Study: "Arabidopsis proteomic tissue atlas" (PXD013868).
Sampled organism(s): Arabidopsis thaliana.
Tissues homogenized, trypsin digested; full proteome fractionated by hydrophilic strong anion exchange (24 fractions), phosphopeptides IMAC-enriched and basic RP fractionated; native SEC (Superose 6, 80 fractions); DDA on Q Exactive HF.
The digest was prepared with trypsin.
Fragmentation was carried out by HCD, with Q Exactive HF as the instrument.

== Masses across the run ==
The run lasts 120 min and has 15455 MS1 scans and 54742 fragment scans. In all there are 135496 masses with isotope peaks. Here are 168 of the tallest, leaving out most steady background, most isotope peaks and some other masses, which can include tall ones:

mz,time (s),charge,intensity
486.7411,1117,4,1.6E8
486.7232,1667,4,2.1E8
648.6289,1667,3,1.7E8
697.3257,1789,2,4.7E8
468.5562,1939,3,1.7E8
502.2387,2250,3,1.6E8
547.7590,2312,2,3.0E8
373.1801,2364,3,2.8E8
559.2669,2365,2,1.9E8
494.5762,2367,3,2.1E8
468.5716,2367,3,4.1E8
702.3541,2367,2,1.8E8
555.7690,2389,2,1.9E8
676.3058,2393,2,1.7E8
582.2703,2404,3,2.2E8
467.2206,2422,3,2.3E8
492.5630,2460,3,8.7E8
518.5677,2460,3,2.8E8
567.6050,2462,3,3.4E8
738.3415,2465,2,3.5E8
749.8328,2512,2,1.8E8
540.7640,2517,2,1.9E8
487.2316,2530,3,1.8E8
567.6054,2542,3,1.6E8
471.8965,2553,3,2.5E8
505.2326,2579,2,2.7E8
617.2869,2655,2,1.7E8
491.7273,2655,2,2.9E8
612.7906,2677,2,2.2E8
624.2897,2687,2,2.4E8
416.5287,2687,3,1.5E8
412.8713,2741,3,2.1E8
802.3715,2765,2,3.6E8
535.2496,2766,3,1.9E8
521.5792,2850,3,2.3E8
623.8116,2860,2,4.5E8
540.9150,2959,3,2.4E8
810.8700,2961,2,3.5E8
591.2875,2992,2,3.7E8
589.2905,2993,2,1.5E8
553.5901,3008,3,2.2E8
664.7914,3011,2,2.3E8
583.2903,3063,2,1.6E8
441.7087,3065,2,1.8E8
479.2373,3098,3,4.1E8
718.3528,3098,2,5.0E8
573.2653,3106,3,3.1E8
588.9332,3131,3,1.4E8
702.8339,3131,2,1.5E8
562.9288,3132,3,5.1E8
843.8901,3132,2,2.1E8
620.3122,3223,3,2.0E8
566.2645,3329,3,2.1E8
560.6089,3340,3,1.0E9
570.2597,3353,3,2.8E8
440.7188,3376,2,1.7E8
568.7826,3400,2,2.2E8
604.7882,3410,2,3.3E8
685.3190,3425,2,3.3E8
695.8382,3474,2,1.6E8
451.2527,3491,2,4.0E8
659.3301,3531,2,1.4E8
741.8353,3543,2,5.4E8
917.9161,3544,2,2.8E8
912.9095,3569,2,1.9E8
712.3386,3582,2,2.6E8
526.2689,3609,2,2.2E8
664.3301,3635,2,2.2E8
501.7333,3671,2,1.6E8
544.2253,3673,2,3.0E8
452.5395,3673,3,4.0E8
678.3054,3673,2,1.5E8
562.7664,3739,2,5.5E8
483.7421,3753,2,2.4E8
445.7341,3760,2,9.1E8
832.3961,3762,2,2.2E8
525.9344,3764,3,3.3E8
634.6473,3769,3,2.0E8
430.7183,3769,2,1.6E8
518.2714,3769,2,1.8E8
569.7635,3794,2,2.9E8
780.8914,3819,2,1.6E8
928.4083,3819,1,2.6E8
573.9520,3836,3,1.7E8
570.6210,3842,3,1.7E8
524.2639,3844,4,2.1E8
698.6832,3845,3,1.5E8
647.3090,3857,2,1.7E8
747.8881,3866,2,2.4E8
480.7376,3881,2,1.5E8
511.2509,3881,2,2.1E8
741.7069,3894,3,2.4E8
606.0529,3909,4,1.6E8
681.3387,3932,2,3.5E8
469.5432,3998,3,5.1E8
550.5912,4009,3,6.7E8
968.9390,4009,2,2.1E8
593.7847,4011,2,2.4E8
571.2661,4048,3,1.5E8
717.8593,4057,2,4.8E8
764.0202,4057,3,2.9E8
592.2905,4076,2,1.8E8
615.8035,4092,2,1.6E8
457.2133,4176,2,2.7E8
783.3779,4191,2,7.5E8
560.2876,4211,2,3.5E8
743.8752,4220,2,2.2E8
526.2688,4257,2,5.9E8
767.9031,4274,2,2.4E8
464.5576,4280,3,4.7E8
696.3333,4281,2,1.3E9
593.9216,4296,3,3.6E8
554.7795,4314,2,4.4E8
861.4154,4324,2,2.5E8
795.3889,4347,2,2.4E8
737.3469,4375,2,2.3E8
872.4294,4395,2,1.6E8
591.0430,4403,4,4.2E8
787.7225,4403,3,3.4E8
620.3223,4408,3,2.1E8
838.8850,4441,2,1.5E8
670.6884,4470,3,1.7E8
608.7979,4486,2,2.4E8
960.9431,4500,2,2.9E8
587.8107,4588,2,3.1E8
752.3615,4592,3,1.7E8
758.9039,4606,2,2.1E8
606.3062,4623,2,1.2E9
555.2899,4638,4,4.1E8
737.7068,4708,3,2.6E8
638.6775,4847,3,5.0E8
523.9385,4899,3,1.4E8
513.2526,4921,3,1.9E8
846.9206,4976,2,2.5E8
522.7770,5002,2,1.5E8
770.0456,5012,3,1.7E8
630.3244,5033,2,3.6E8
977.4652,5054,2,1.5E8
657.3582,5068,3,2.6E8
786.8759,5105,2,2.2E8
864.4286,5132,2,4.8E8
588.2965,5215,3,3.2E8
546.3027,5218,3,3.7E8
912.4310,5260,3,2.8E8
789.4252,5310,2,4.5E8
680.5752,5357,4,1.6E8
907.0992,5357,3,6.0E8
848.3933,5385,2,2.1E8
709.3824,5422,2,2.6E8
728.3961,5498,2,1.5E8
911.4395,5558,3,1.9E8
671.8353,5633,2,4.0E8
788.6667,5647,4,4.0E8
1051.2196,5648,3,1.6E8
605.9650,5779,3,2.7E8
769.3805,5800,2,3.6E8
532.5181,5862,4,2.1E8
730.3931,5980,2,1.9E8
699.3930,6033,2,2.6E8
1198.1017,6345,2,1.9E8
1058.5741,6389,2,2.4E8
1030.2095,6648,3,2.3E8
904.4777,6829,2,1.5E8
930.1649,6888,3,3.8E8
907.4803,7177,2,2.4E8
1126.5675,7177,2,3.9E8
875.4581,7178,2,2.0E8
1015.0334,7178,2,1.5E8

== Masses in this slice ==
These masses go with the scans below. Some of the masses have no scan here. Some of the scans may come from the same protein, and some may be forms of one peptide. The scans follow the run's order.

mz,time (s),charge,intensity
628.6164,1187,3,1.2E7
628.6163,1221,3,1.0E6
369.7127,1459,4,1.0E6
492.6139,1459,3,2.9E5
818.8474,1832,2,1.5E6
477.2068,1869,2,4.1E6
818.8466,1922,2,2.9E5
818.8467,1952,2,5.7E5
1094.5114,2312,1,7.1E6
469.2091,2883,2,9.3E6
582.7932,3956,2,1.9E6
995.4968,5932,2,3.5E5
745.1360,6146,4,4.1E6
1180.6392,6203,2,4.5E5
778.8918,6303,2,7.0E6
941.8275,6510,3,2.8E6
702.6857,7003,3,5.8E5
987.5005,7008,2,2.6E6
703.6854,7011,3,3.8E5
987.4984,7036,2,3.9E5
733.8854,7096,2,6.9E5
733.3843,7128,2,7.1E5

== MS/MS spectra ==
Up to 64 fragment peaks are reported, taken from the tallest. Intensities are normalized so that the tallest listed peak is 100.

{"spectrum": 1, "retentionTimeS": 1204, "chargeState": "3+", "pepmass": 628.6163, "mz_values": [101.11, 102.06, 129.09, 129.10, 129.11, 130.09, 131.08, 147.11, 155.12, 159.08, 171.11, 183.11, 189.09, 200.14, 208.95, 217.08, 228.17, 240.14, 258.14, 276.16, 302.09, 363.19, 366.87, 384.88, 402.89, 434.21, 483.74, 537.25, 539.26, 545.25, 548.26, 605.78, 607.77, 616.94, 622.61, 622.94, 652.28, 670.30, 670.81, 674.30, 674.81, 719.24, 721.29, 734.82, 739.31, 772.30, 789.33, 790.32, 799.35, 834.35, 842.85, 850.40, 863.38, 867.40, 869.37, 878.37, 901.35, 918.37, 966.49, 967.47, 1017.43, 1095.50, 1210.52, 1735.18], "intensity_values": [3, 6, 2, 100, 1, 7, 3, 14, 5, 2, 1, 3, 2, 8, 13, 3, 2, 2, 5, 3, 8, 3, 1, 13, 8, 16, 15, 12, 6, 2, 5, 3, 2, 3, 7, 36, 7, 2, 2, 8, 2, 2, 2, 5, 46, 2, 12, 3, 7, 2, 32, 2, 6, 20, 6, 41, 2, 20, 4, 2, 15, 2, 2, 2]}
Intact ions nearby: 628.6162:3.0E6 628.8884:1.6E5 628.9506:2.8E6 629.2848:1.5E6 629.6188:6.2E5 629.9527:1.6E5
Best match: KASEEEDEVKSDSSSEK 0.99
Source protein: DEAD-box ATP-dependent RNA helicase 7 (RH7, Q39189)
Fragment annotation:
129.10  y1-H2O
739.31  y7
878.37  y16++
622.94  precursor-NH3+++
842.85  y15++
918.37  b8
867.40  y8
434.21  y8++
483.74  y9++
1017.43  b9
147.11  y1
537.25  y5
789.33  b7
200.14  b2
674.30  b6
652.28  y6
130.09  y1-NH3
622.61  precursor-H2O+++
799.35  y14++
539.26  y10-H2O++
869.37  b16++
102.06  Imm-E
548.26  y10++
258.14  y2-H2O
734.82  y13++
605.78  y11++
183.11  b2-NH3
363.19  y3
131.08  internal-AS-CO
276.16  y2
217.08  internal-SE
101.11  a1
670.30  y12++
772.30  b7-NH3
901.35  b8-NH3
159.08  internal-AS
228.17  internal-VK
1095.50  y10
189.09  internal-SE-CO
545.25  b5
834.35  y15-NH3++
607.77  b11-H2O++

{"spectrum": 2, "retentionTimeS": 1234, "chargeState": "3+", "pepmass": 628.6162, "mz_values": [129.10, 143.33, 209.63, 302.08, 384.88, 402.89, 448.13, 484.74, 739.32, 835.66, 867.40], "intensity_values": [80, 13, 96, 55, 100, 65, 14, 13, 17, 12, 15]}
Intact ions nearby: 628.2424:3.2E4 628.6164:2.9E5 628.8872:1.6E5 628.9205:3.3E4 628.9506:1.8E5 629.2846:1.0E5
Best match: KASEEEDEVKSDSSSEK 0.60
Source protein: DEAD-box ATP-dependent RNA helicase 7 (RH7, Q39189), if the peptide is right
Fragment annotation:
129.10  y1-H2O
739.32  y7
867.40  y8

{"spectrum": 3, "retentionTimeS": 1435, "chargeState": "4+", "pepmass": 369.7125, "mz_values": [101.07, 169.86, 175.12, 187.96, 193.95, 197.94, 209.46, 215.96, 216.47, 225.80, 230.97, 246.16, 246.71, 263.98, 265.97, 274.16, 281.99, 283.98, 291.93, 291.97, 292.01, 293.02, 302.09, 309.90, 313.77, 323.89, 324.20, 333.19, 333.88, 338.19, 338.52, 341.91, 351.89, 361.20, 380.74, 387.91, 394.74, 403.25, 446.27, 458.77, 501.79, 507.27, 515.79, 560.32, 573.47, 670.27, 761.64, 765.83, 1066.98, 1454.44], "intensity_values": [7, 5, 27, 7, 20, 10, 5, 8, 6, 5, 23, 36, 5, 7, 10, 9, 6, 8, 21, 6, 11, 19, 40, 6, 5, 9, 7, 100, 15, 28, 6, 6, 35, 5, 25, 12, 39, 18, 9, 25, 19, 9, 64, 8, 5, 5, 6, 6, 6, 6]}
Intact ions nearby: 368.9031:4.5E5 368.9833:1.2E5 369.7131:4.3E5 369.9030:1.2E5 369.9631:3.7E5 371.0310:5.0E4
Best match: RRPHQLQNLSAR 0.99
Source protein: Threonine synthase 2, chloroplastic (TS2, Q9SSP5)
Fragment annotation:
333.19  y3
515.79  b8++
394.74  b6++
246.16  y2
338.19  b5++
175.12  y1
458.77  b7++
507.27  b8-NH3++
446.27  y4
274.16  b4++
560.32  y5
101.07  Imm-Q
225.80  b5+++

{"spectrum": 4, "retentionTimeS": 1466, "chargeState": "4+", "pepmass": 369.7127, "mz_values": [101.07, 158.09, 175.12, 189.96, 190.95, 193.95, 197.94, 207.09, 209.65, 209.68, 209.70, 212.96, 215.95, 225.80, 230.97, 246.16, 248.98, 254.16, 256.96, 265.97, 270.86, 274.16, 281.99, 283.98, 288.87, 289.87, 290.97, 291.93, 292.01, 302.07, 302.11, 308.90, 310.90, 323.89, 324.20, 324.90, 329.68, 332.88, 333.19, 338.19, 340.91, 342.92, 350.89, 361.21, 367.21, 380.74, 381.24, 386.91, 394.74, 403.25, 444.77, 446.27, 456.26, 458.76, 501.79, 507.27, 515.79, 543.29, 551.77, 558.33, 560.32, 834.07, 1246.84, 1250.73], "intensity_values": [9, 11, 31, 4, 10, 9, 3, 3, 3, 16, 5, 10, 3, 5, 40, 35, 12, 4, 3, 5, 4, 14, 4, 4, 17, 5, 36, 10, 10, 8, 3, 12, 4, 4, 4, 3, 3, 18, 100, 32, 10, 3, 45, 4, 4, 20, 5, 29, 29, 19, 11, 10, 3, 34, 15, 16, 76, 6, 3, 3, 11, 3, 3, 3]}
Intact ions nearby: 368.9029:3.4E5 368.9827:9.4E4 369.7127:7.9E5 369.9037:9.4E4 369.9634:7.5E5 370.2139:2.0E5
The same precursor as scan 3. Recurring here: scan 3's b6++, b7++, b8++, y1, y2, y3, y4 and y5.
Best match: RRPHQLQNLSAR 0.99
Source protein: Threonine synthase 2, chloroplastic (TS2, Q9SSP5)
Fragment annotation:
333.19  y3
515.79  b8++
246.16  y2
458.76  b7++
338.19  b5++
175.12  y1
394.74  b6++
507.27  b8-NH3++
274.16  b4++
560.32  y5
158.09  y1-NH3
446.27  y4
101.07  Imm-Q
543.29  y5-NH3
225.80  b5+++
254.16  internal-RP
329.68  b5-NH3++
456.26  y8-H2O++

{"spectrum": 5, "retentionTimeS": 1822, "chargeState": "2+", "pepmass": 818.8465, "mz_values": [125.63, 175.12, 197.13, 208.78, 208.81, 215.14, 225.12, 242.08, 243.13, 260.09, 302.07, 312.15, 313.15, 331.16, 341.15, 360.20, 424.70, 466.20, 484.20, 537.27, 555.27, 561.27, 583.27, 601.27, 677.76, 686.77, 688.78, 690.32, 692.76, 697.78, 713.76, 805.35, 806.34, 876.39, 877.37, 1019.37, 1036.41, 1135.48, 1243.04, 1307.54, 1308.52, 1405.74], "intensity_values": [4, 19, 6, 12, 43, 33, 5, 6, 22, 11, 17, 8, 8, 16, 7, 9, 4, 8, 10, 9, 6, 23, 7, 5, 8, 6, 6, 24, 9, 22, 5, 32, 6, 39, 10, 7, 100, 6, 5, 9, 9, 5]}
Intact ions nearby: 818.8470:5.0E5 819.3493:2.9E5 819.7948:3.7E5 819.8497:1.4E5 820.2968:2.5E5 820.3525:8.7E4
Best match: ELSN[Deamidated]GVC[Carbamidomethyl]ADESNGQR 0.98
Source protein: NAD(H) kinase 1 (NADK1, Q56YN3)
Fragment annotation:
1036.41  y9
876.39  y8
215.14  a2
805.35  y7
690.32  y6
561.27  y5
697.78  y13++
243.13  b2
175.12  y1
260.09  internal-SN[Deamidated]G
484.20  b5-H2O
360.20  y3
1307.54  y12
312.15  b3-H2O
583.27  b6-H2O
1019.37  y9-NH3
1135.48  y10
242.08  internal-SN[Deamidated]G-H2O
688.78  y13-H2O++
601.27  b6
225.12  b2-H2O

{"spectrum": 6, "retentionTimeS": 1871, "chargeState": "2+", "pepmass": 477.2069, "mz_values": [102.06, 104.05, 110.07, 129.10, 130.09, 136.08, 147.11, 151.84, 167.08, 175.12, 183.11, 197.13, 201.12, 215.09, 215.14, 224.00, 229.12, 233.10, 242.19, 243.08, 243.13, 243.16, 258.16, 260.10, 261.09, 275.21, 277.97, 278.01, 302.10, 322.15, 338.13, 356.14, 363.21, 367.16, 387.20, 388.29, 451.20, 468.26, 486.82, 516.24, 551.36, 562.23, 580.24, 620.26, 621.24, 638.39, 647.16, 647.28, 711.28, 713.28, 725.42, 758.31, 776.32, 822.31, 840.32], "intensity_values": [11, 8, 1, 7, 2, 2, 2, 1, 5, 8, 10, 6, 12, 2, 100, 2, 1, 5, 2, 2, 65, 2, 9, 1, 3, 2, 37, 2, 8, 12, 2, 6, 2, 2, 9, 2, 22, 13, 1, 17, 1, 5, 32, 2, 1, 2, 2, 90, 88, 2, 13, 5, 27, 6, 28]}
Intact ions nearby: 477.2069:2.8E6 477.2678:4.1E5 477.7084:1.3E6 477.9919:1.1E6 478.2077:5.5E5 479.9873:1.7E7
Best match: LEMEEM[Oxidation]R 0.99
Source protein: AAA-ATPase At5g17760 (At5g17760, Q9FN75)
Fragment annotation:
215.14  a2
647.28  y5-CH4SO
711.28  y5
243.13  b2
580.24  y4
840.32  y6
776.32  y6-CH4SO
451.20  y3
516.24  y4-CH4SO
322.15  y2
102.06  Imm-E
258.16  y2-CH4SO
387.20  y3-CH4SO
175.12  y1
104.05  Imm-M
822.31  y6-H2O
356.14  y5++
233.10  internal-EM-CO
562.23  y4-H2O
261.09  internal-EM
243.08  internal-EM-H2O

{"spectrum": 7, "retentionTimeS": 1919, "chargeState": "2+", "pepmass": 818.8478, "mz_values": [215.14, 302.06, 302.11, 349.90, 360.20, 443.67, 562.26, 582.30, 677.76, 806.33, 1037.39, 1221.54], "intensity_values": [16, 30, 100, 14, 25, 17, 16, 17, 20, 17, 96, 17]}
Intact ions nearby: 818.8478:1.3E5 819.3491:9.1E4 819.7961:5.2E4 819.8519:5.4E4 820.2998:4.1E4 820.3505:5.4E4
Best match: ELSNGVC[Carbamidomethyl]ADESN[Deamidated]GQR 0.90
Source protein: NAD(H) kinase 1 (NADK1, Q56YN3)
Fragment annotation:
1037.39  y9
360.20  y3
806.33  y7
582.30  b6-H2O
562.26  y5
215.14  a2

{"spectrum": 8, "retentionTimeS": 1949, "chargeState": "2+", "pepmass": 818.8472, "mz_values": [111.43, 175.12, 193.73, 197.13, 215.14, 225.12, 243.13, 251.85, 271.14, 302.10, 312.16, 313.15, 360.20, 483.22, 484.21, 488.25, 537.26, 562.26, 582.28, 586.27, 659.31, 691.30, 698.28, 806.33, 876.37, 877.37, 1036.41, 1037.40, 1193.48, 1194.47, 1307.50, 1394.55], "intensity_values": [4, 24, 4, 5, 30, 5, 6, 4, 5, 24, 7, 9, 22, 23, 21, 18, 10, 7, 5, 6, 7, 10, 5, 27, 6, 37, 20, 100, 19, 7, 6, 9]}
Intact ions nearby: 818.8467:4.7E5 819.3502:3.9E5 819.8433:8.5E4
Same precursor as scan 7. Shared peaks include that scan's y3, y5, y7 and y9.
Best match: ELSNGVC[Carbamidomethyl]ADESN[Deamidated]GQR 0.98
Source protein: NAD(H) kinase 1 (NADK1, Q56YN3)
Fragment annotation:
1037.40  y9
877.37  y8
215.14  a2
806.33  y7
175.12  y1
483.22  b5-H2O
360.20  y3
484.21  b5-NH3
1193.48  y11
691.30  y6
1394.55  y13
312.16  b3-H2O
562.26  y5
243.13  b2
225.12  b2-H2O
582.28  b6-H2O
271.14  internal-NGV

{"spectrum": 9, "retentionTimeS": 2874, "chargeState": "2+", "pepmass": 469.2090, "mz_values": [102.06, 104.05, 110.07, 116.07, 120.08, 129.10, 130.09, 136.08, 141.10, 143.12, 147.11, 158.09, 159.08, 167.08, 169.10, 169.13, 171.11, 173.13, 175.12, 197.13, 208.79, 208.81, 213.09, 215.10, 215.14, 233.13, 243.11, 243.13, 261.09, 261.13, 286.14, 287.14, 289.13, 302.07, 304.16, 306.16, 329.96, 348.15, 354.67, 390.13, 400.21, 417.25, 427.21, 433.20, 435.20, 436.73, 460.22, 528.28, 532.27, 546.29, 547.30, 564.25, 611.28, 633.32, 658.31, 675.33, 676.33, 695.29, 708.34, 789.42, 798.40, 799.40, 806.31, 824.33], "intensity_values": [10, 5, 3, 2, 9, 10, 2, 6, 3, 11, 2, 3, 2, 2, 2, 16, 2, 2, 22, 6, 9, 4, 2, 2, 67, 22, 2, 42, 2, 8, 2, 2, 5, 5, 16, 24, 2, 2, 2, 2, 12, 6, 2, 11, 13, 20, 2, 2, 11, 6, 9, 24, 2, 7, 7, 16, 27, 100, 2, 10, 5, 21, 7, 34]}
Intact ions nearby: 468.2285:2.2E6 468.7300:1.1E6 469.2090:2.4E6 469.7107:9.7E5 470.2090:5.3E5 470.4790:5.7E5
Compared with scan 6, the neutral mass is about 16.00 Da lighter. Shared peaks include that scan's b2 and y1. Shifted by that mass, divided by the ion's charge: that scan's y2 to 306.16, y3 to 435.20, y4 to 564.25, y5 to 695.29, y5++ to 348.15.
Best match: LEMEEMR 0.99
Source protein: AAA-ATPase At5g17760 (At5g17760, Q9FN75)
Fragment annotation:
695.29  y5
215.14  a2
243.13  b2
824.33  y6
306.16  y2
564.25  y4
175.12  y1
435.20  y3
102.06  Imm-E
806.31  y6-H2O
104.05  Imm-M
289.13  y2-NH3
158.09  y1-NH3
348.15  y5++
261.09  internal-EM

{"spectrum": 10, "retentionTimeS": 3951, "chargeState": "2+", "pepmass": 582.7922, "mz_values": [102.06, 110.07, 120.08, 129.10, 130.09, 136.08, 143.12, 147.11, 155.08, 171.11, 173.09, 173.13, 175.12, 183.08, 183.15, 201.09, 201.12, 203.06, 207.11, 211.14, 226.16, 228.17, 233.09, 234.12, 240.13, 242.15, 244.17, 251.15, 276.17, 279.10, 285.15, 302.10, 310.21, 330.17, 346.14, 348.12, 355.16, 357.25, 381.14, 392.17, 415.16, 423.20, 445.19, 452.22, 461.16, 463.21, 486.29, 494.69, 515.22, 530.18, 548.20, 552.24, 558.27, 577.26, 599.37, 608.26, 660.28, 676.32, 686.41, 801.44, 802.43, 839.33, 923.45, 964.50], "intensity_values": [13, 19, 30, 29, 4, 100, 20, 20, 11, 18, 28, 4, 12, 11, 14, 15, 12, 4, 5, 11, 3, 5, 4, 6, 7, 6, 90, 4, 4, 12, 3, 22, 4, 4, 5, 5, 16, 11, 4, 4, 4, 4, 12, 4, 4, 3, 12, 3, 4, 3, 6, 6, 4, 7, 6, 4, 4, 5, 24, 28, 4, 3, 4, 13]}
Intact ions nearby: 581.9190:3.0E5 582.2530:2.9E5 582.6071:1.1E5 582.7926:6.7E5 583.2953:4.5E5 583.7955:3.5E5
Best match: EAYDSIEIPK 0.99
Source protein: ATP synthase subunit d, mitochondrial (At3g52300, Q9FT52)
Fragment annotation:
136.08  Imm-Y
244.17  y2
129.10  y1-H2O
801.44  y7
173.09  a2
686.41  y6
147.11  y1
201.09  b2
183.15  internal-IP-CO
964.50  y8
102.06  a1
486.29  y4
201.12  internal-SI
445.19  internal-DSIE
279.10  internal-YD
357.25  y3
211.14  internal-IP
183.08  b2-H2O
599.37  y5
548.20  b5-H2O
346.14  b3-H2O
330.17  internal-SIE
173.13  internal-SI-CO
461.16  b4-H2O
130.09  y1-NH3
203.06  internal-DS
226.16  y2-H2O

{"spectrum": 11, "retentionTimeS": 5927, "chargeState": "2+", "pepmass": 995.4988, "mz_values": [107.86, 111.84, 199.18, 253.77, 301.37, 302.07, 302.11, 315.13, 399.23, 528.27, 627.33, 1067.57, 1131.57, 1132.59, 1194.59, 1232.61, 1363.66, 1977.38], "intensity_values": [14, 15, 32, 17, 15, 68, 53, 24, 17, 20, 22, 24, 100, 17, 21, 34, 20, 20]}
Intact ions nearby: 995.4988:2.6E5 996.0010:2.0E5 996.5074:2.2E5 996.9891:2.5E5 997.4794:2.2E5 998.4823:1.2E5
Best match: LIDGEVMTPAQVAEELM[Oxidation]K 0.60
Source protein: AAA-ATPase At5g17760 (At5g17760, Q9FN75), if the peptide is right
Fragment annotation:
1131.57  y10
1232.61  y11
199.18  a2
1067.57  y10-CH4SO
627.33  b6
1363.66  y12
528.27  b5

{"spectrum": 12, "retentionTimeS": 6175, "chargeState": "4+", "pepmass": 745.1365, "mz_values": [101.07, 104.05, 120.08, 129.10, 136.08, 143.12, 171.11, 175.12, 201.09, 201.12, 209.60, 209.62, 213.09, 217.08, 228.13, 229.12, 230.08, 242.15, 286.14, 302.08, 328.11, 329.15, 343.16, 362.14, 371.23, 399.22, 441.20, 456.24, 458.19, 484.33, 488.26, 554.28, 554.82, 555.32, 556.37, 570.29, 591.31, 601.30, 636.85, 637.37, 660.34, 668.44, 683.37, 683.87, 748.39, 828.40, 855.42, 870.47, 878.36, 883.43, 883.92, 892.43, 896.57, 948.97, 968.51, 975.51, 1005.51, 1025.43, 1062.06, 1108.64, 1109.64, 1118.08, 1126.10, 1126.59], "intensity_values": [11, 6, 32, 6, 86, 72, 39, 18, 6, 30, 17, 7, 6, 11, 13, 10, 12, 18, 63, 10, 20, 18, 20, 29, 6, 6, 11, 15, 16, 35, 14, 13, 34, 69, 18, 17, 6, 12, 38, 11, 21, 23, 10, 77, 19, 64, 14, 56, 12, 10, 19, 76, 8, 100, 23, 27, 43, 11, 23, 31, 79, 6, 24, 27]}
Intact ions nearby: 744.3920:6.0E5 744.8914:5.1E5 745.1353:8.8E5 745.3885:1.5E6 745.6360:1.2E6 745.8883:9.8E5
Best match: GLDINDVQLIIQC[Carbamidomethyl]EPPREVEAYIHR 0.99
Source protein: DEAD-box ATP-dependent RNA helicase 7 (RH7, Q39189)
Fragment annotation:
948.97  y15++
136.08  Imm-Y
683.87  y11++
892.43  y14++
143.12  a2
828.40  y13++
286.14  b3
1005.51  y16++
171.11  b2
201.12  internal-LD-CO
1062.06  y17++
968.51  b9
343.16  internal-DIN
748.39  y12++
883.92  y14-NH3++
329.15  internal-NDV
242.15  internal-QL
175.12  y1
458.19  internal-DIND
456.24  y11+++
855.42  b8
228.13  internal-IN
230.08  internal-ND
101.07  Imm-Q
883.43  y14-H2O++
229.12  internal-LD
399.22  b4
371.23  a4
201.09  internal-EA

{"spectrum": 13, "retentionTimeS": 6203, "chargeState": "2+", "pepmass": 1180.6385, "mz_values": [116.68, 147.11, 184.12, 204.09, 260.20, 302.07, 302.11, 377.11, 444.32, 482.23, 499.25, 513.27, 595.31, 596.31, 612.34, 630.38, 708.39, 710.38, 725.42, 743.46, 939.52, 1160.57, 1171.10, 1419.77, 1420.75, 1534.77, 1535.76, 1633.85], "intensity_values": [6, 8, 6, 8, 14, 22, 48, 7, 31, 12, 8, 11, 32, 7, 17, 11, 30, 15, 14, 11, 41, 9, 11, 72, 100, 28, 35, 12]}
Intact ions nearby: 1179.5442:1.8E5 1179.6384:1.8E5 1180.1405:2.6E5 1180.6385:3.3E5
Best match: VLDNGLLVDPHDQQAIADALLK isolated at M+2 0.90
Source protein: Probable sucrose-phosphate synthase 2 (SPS2, Q9FY54)
Fragment annotation:
1419.77  y13
939.52  b9
1535.76  y14 13C
595.31  b6-NH3
444.32  y4
708.39  b7-NH3
1534.77  y14
612.34  b6
710.38  y13++
260.20  y2
725.42  b7
482.23  b5-NH3
1633.85  y15
1171.10  precursor-NH3++
630.38  y6
743.46  y7
499.25  b5
147.11  y1

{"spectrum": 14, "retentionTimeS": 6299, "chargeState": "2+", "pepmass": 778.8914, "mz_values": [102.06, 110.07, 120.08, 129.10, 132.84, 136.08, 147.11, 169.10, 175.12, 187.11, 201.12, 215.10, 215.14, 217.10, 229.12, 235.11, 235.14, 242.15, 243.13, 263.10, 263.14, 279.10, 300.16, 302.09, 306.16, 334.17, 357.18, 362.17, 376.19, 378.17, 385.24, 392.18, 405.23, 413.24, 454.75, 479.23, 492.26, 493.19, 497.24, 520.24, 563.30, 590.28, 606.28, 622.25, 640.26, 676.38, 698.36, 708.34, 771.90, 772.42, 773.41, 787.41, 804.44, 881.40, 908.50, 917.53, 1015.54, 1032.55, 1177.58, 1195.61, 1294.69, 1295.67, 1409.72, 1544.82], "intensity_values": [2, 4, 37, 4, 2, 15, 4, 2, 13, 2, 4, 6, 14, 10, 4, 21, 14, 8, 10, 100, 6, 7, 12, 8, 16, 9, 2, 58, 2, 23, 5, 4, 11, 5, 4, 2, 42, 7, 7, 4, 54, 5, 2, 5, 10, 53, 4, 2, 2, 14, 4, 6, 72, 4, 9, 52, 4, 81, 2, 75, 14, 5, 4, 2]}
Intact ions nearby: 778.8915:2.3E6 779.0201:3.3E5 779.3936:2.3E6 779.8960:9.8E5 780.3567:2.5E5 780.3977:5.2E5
Best match: FDVYDLQLASVMR 0.99
Source protein: AAA-ATPase At5g17760 (At5g17760, Q9FN75)
Fragment annotation:
263.10  b2
1032.55  y9
1195.61  y10
804.44  y7
362.17  b3
563.30  y5
676.38  y6
917.53  y8
492.26  y4
120.08  Imm-F
378.17  internal-DVY
235.11  a2
306.16  y2
136.08  Imm-Y
1294.69  y11
235.14  internal-VY-CO
175.12  y1
405.23  y3
640.26  b5
334.17  a3
242.15  internal-LQ
279.10  internal-YD
493.19  internal-DVYD
263.14  internal-VY
787.41  y7-NH3
215.10  internal-DV
622.25  b5-H2O
201.12  internal-DL-CO
520.24  internal-YDLQ
229.12  internal-DL
881.40  b7
392.18  internal-YDL
187.11  internal-SV
357.18  internal-DLQ
169.10  internal-SV-H2O

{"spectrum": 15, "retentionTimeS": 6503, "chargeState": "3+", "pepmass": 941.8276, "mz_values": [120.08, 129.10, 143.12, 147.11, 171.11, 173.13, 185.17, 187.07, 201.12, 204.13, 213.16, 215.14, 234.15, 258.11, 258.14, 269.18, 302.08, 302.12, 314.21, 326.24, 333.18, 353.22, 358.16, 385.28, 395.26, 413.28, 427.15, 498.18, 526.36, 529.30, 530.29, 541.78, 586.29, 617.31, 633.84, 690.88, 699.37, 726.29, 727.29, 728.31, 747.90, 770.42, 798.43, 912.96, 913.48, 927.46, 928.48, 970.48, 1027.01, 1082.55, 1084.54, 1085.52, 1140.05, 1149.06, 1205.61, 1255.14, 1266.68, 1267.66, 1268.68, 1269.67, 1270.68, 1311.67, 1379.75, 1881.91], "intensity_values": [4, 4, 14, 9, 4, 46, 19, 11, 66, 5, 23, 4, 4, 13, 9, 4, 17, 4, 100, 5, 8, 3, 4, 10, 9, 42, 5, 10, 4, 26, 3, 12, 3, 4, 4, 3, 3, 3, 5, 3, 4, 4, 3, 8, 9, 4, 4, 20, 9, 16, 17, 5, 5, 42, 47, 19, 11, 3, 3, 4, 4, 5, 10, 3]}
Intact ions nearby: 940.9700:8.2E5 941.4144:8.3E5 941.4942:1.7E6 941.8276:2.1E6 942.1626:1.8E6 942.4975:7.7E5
Best match: SILVIEDIDC[Carbamidomethyl]AVDLPNRIEQPVEGK isolated at M+1 0.99
Source protein: AAA-ATPase At5g17760 (At5g17760, Q9FN75)
Fragment annotation:
314.21  b3
201.12  b2
1205.61  y21++
173.13  a2
413.28  b4
1149.06  y20++
529.30  y5
213.16  internal-LV
970.48  y17++
185.17  internal-LV-CO
1255.14  y22++
1084.54  y19++
143.12  internal-AV-CO
258.11  internal-EQ
1266.68  y11
187.07  internal-EG
385.28  a4
1379.75  y12
1027.01  y18++
395.26  b4-H2O
147.11  y1
912.96  y16++
333.18  y3
1140.05  y20-H2O++
204.13  y2
1311.67  y23++
326.24  internal-ILV
171.11  internal-AV
770.42  b7
633.84  y11++
747.90  y13++
526.36  b5
129.10  y1-H2O

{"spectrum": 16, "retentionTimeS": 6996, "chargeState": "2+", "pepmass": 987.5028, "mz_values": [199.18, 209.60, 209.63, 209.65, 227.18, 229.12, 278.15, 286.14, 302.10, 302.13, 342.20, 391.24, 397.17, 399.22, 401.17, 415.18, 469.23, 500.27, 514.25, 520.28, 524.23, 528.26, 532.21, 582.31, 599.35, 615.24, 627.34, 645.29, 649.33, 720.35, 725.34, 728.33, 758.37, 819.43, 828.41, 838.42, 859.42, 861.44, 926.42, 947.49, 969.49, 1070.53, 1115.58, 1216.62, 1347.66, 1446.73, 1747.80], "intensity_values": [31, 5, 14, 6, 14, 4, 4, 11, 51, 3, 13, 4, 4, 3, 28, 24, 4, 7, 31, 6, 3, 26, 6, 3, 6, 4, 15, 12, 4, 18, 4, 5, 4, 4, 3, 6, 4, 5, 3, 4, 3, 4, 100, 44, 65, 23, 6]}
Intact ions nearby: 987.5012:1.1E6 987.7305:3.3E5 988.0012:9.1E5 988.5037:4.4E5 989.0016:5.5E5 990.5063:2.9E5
Best match: LIDGEVMTPAQVAEELMK 0.99
Source protein: AAA-ATPase At5g17760 (At5g17760, Q9FN75)
Fragment annotation:
1115.58  y10
1347.66  y12
302.10  internal-DGE
1216.62  y11
199.18  a2
401.17  internal-DGEV
528.26  b5
415.18  internal-IDGE
1446.73  y13
720.35  y6
627.34  b6
227.18  b2
342.20  b3
286.14  internal-IDG
500.27  a5
520.28  y4
1747.80  y16
391.24  y3
947.49  y8
649.33  y5
278.15  y2
819.43  y7
758.37  b7
229.12  internal-ID
859.42  b8
399.22  b4

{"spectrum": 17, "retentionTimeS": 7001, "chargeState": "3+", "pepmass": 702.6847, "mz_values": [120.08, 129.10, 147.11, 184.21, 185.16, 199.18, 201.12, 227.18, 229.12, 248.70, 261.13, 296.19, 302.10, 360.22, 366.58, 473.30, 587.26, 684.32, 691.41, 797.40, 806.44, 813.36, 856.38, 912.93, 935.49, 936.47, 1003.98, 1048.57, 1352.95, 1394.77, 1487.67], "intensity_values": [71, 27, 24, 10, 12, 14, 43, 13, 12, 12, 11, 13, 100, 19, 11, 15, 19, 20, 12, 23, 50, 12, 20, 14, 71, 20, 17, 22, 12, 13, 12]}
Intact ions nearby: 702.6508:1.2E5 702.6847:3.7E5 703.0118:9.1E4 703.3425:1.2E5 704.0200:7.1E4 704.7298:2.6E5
Best match: VEKDDPLC[Carbamidomethyl]TLEDAFLNVK 0.99
Source protein: Glycerophosphodiester phosphodiesterase GDPD3 (GDPD3, Q680A6)
Fragment annotation:
120.08  Imm-F
935.49  y8
806.44  y7
201.12  a2
129.10  y1-H2O
147.11  y1
797.40  b7
1048.57  y9
684.32  b6
587.26  b5
360.22  y3
1003.98  y17++
473.30  y4
691.41  y6
229.12  b2

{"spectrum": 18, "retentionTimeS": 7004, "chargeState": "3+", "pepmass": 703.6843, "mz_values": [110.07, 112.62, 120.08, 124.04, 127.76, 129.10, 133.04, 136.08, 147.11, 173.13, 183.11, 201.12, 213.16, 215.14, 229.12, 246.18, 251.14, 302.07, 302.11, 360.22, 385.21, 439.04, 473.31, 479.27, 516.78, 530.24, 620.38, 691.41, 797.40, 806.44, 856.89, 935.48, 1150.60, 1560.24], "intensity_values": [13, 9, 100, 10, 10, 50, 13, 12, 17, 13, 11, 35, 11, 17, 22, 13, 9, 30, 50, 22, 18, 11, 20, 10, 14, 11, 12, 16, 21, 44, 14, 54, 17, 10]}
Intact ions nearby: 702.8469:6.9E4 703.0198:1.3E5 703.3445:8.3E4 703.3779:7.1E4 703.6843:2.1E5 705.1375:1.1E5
Best match: VEKDDPLC[Carbamidomethyl]TLEDAFLNVK isolated at M+3 0.99
Source protein: Glycerophosphodiester phosphodiesterase GDPD3 (GDPD3, Q680A6)
Fragment annotation:
120.08  Imm-F
935.48  y8
129.10  y1-H2O
806.44  y7
201.12  a2
360.22  y3
229.12  b2
797.40  b7
473.31  y4
147.11  y1
215.14  internal-TL
691.41  y6
133.04  Imm-C(cam)
246.18  y2
620.38  y5

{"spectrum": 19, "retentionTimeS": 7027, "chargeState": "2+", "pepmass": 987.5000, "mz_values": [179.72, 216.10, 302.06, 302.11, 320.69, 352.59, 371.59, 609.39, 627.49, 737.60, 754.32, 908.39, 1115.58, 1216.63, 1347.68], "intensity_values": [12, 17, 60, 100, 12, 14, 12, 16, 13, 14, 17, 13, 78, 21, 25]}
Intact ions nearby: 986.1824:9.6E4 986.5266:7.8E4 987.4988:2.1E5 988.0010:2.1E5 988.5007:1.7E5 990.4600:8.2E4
The same precursor as scan 16. Shared peaks include scan 16's y10, y11 and y12.
Best match: LIDGEVMTPAQVAEELMK 0.60
Source protein: AAA-ATPase At5g17760 (At5g17760, Q9FN75), if the peptide is right
Fragment annotation:
1115.58  y10
1347.68  y12
1216.63  y11

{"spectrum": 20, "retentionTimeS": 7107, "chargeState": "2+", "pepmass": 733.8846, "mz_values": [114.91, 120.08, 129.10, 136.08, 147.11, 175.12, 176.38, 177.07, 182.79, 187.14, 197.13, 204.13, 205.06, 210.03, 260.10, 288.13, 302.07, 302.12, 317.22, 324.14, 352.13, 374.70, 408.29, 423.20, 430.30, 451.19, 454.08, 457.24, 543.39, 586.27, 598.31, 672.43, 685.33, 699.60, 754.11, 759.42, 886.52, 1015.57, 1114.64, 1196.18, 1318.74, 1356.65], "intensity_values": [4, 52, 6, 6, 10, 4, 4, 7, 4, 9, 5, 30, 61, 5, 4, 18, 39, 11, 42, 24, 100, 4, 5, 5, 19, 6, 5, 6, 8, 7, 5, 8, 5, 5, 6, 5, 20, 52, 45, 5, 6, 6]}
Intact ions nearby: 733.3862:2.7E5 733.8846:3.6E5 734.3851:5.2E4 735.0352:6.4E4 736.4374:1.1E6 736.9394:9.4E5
Best match: M[Oxidation]GFVEDVELILGK isolated at M+1 0.99
Source protein: DEAD-box ATP-dependent RNA helicase 7 (RH7, Q39189)
Fragment annotation:
352.13  b3
205.06  b2
120.08  Imm-F
1015.57  y9
1114.64  y10
317.22  y3
204.13  y2
324.14  a3
886.52  y8
430.30  y4
288.13  b3-CH4SO
147.11  y1
672.43  y6
543.39  y5
177.07  a2
129.10  y1-H2O

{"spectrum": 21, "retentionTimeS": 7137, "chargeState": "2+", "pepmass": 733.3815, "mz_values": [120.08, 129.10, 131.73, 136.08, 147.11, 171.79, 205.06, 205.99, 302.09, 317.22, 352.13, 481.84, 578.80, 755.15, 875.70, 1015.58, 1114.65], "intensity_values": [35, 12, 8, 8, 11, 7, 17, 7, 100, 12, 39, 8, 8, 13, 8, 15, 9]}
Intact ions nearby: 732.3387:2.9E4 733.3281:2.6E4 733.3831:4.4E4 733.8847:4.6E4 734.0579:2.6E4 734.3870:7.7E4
Best match: M[Oxidation]GFVEDVELILGK 0.90
Source protein: DEAD-box ATP-dependent RNA helicase 7 (RH7, Q39189)
Fragment annotation:
352.13  b3
120.08  Imm-F
205.06  b2
1015.58  y9
129.10  y1-H2O
317.22  y3
147.11  y1
1114.65  y10

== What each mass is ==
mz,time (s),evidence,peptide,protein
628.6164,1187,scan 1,KASEEEDEVKSDSSSEK,RH7
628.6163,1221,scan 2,KASEEEDEVKSDSSSEK (uncertain),"RH7, if the peptide is right"
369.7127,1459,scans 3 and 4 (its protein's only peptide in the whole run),RRPHQLQNLSAR,TS2 (rests on one peptide)
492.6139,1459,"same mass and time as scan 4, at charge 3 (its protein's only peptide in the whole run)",RRPHQLQNLSAR,TS2 (rests on one peptide)
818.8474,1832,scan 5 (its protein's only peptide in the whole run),ELSN[Deamidated]GVC[Carbamidomethyl]ADESNGQR,NADK1 (rests on one peptide)
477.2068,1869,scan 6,LEMEEM[Oxidation]R,At5g17760
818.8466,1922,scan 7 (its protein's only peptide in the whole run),ELSNGVC[Carbamidomethyl]ADESN[Deamidated]GQR,NADK1 (rests on one peptide)
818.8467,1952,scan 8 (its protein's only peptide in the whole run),ELSNGVC[Carbamidomethyl]ADESN[Deamidated]GQR,NADK1 (rests on one peptide)
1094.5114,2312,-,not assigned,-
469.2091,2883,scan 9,LEMEEMR,At5g17760
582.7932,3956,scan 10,EAYDSIEIPK,At3g52300
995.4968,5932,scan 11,LIDGEVMTPAQVAEELM[Oxidation]K (uncertain),"At5g17760, if the peptide is right"
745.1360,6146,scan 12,GLDINDVQLIIQC[Carbamidomethyl]EPPREVEAYIHR,RH7
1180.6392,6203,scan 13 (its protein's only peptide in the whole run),VLDNGLLVDPHDQQAIADALLK isolated at M+2,SPS2 (rests on one peptide)
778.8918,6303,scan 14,FDVYDLQLASVMR,At5g17760
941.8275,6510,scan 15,SILVIEDIDC[Carbamidomethyl]AVDLPNRIEQPVEGK isolated at M+1,At5g17760
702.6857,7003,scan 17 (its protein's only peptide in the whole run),VEKDDPLC[Carbamidomethyl]TLEDAFLNVK,GDPD3 (rests on one peptide)
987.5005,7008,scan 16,LIDGEVMTPAQVAEELMK,At5g17760
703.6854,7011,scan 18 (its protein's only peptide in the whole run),VEKDDPLC[Carbamidomethyl]TLEDAFLNVK isolated at M+3,GDPD3 (rests on one peptide)
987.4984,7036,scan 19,LIDGEVMTPAQVAEELMK (uncertain),"At5g17760, if the peptide is right"
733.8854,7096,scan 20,M[Oxidation]GFVEDVELILGK isolated at M+1,RH7
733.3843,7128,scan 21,M[Oxidation]GFVEDVELILGK,RH7

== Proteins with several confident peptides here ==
- Scans 1, 12, 20 and 21: 3 peptides of DEAD-box ATP-dependent RNA helicase 7 (RH7, Q39189). These scans cover residues 60-76, 263-275 and 409-433 of its 671 residues. Scan 2 may belong here too.
- Scans 6, 9, 14, 15 and 16: 4 peptides of AAA-ATPase At5g17760 (At5g17760, Q9FN75). These scans cover residues 279-291, 306-330, 421-438 and 475-481 of its 505 residues. Scans 11 and 19 may belong here too.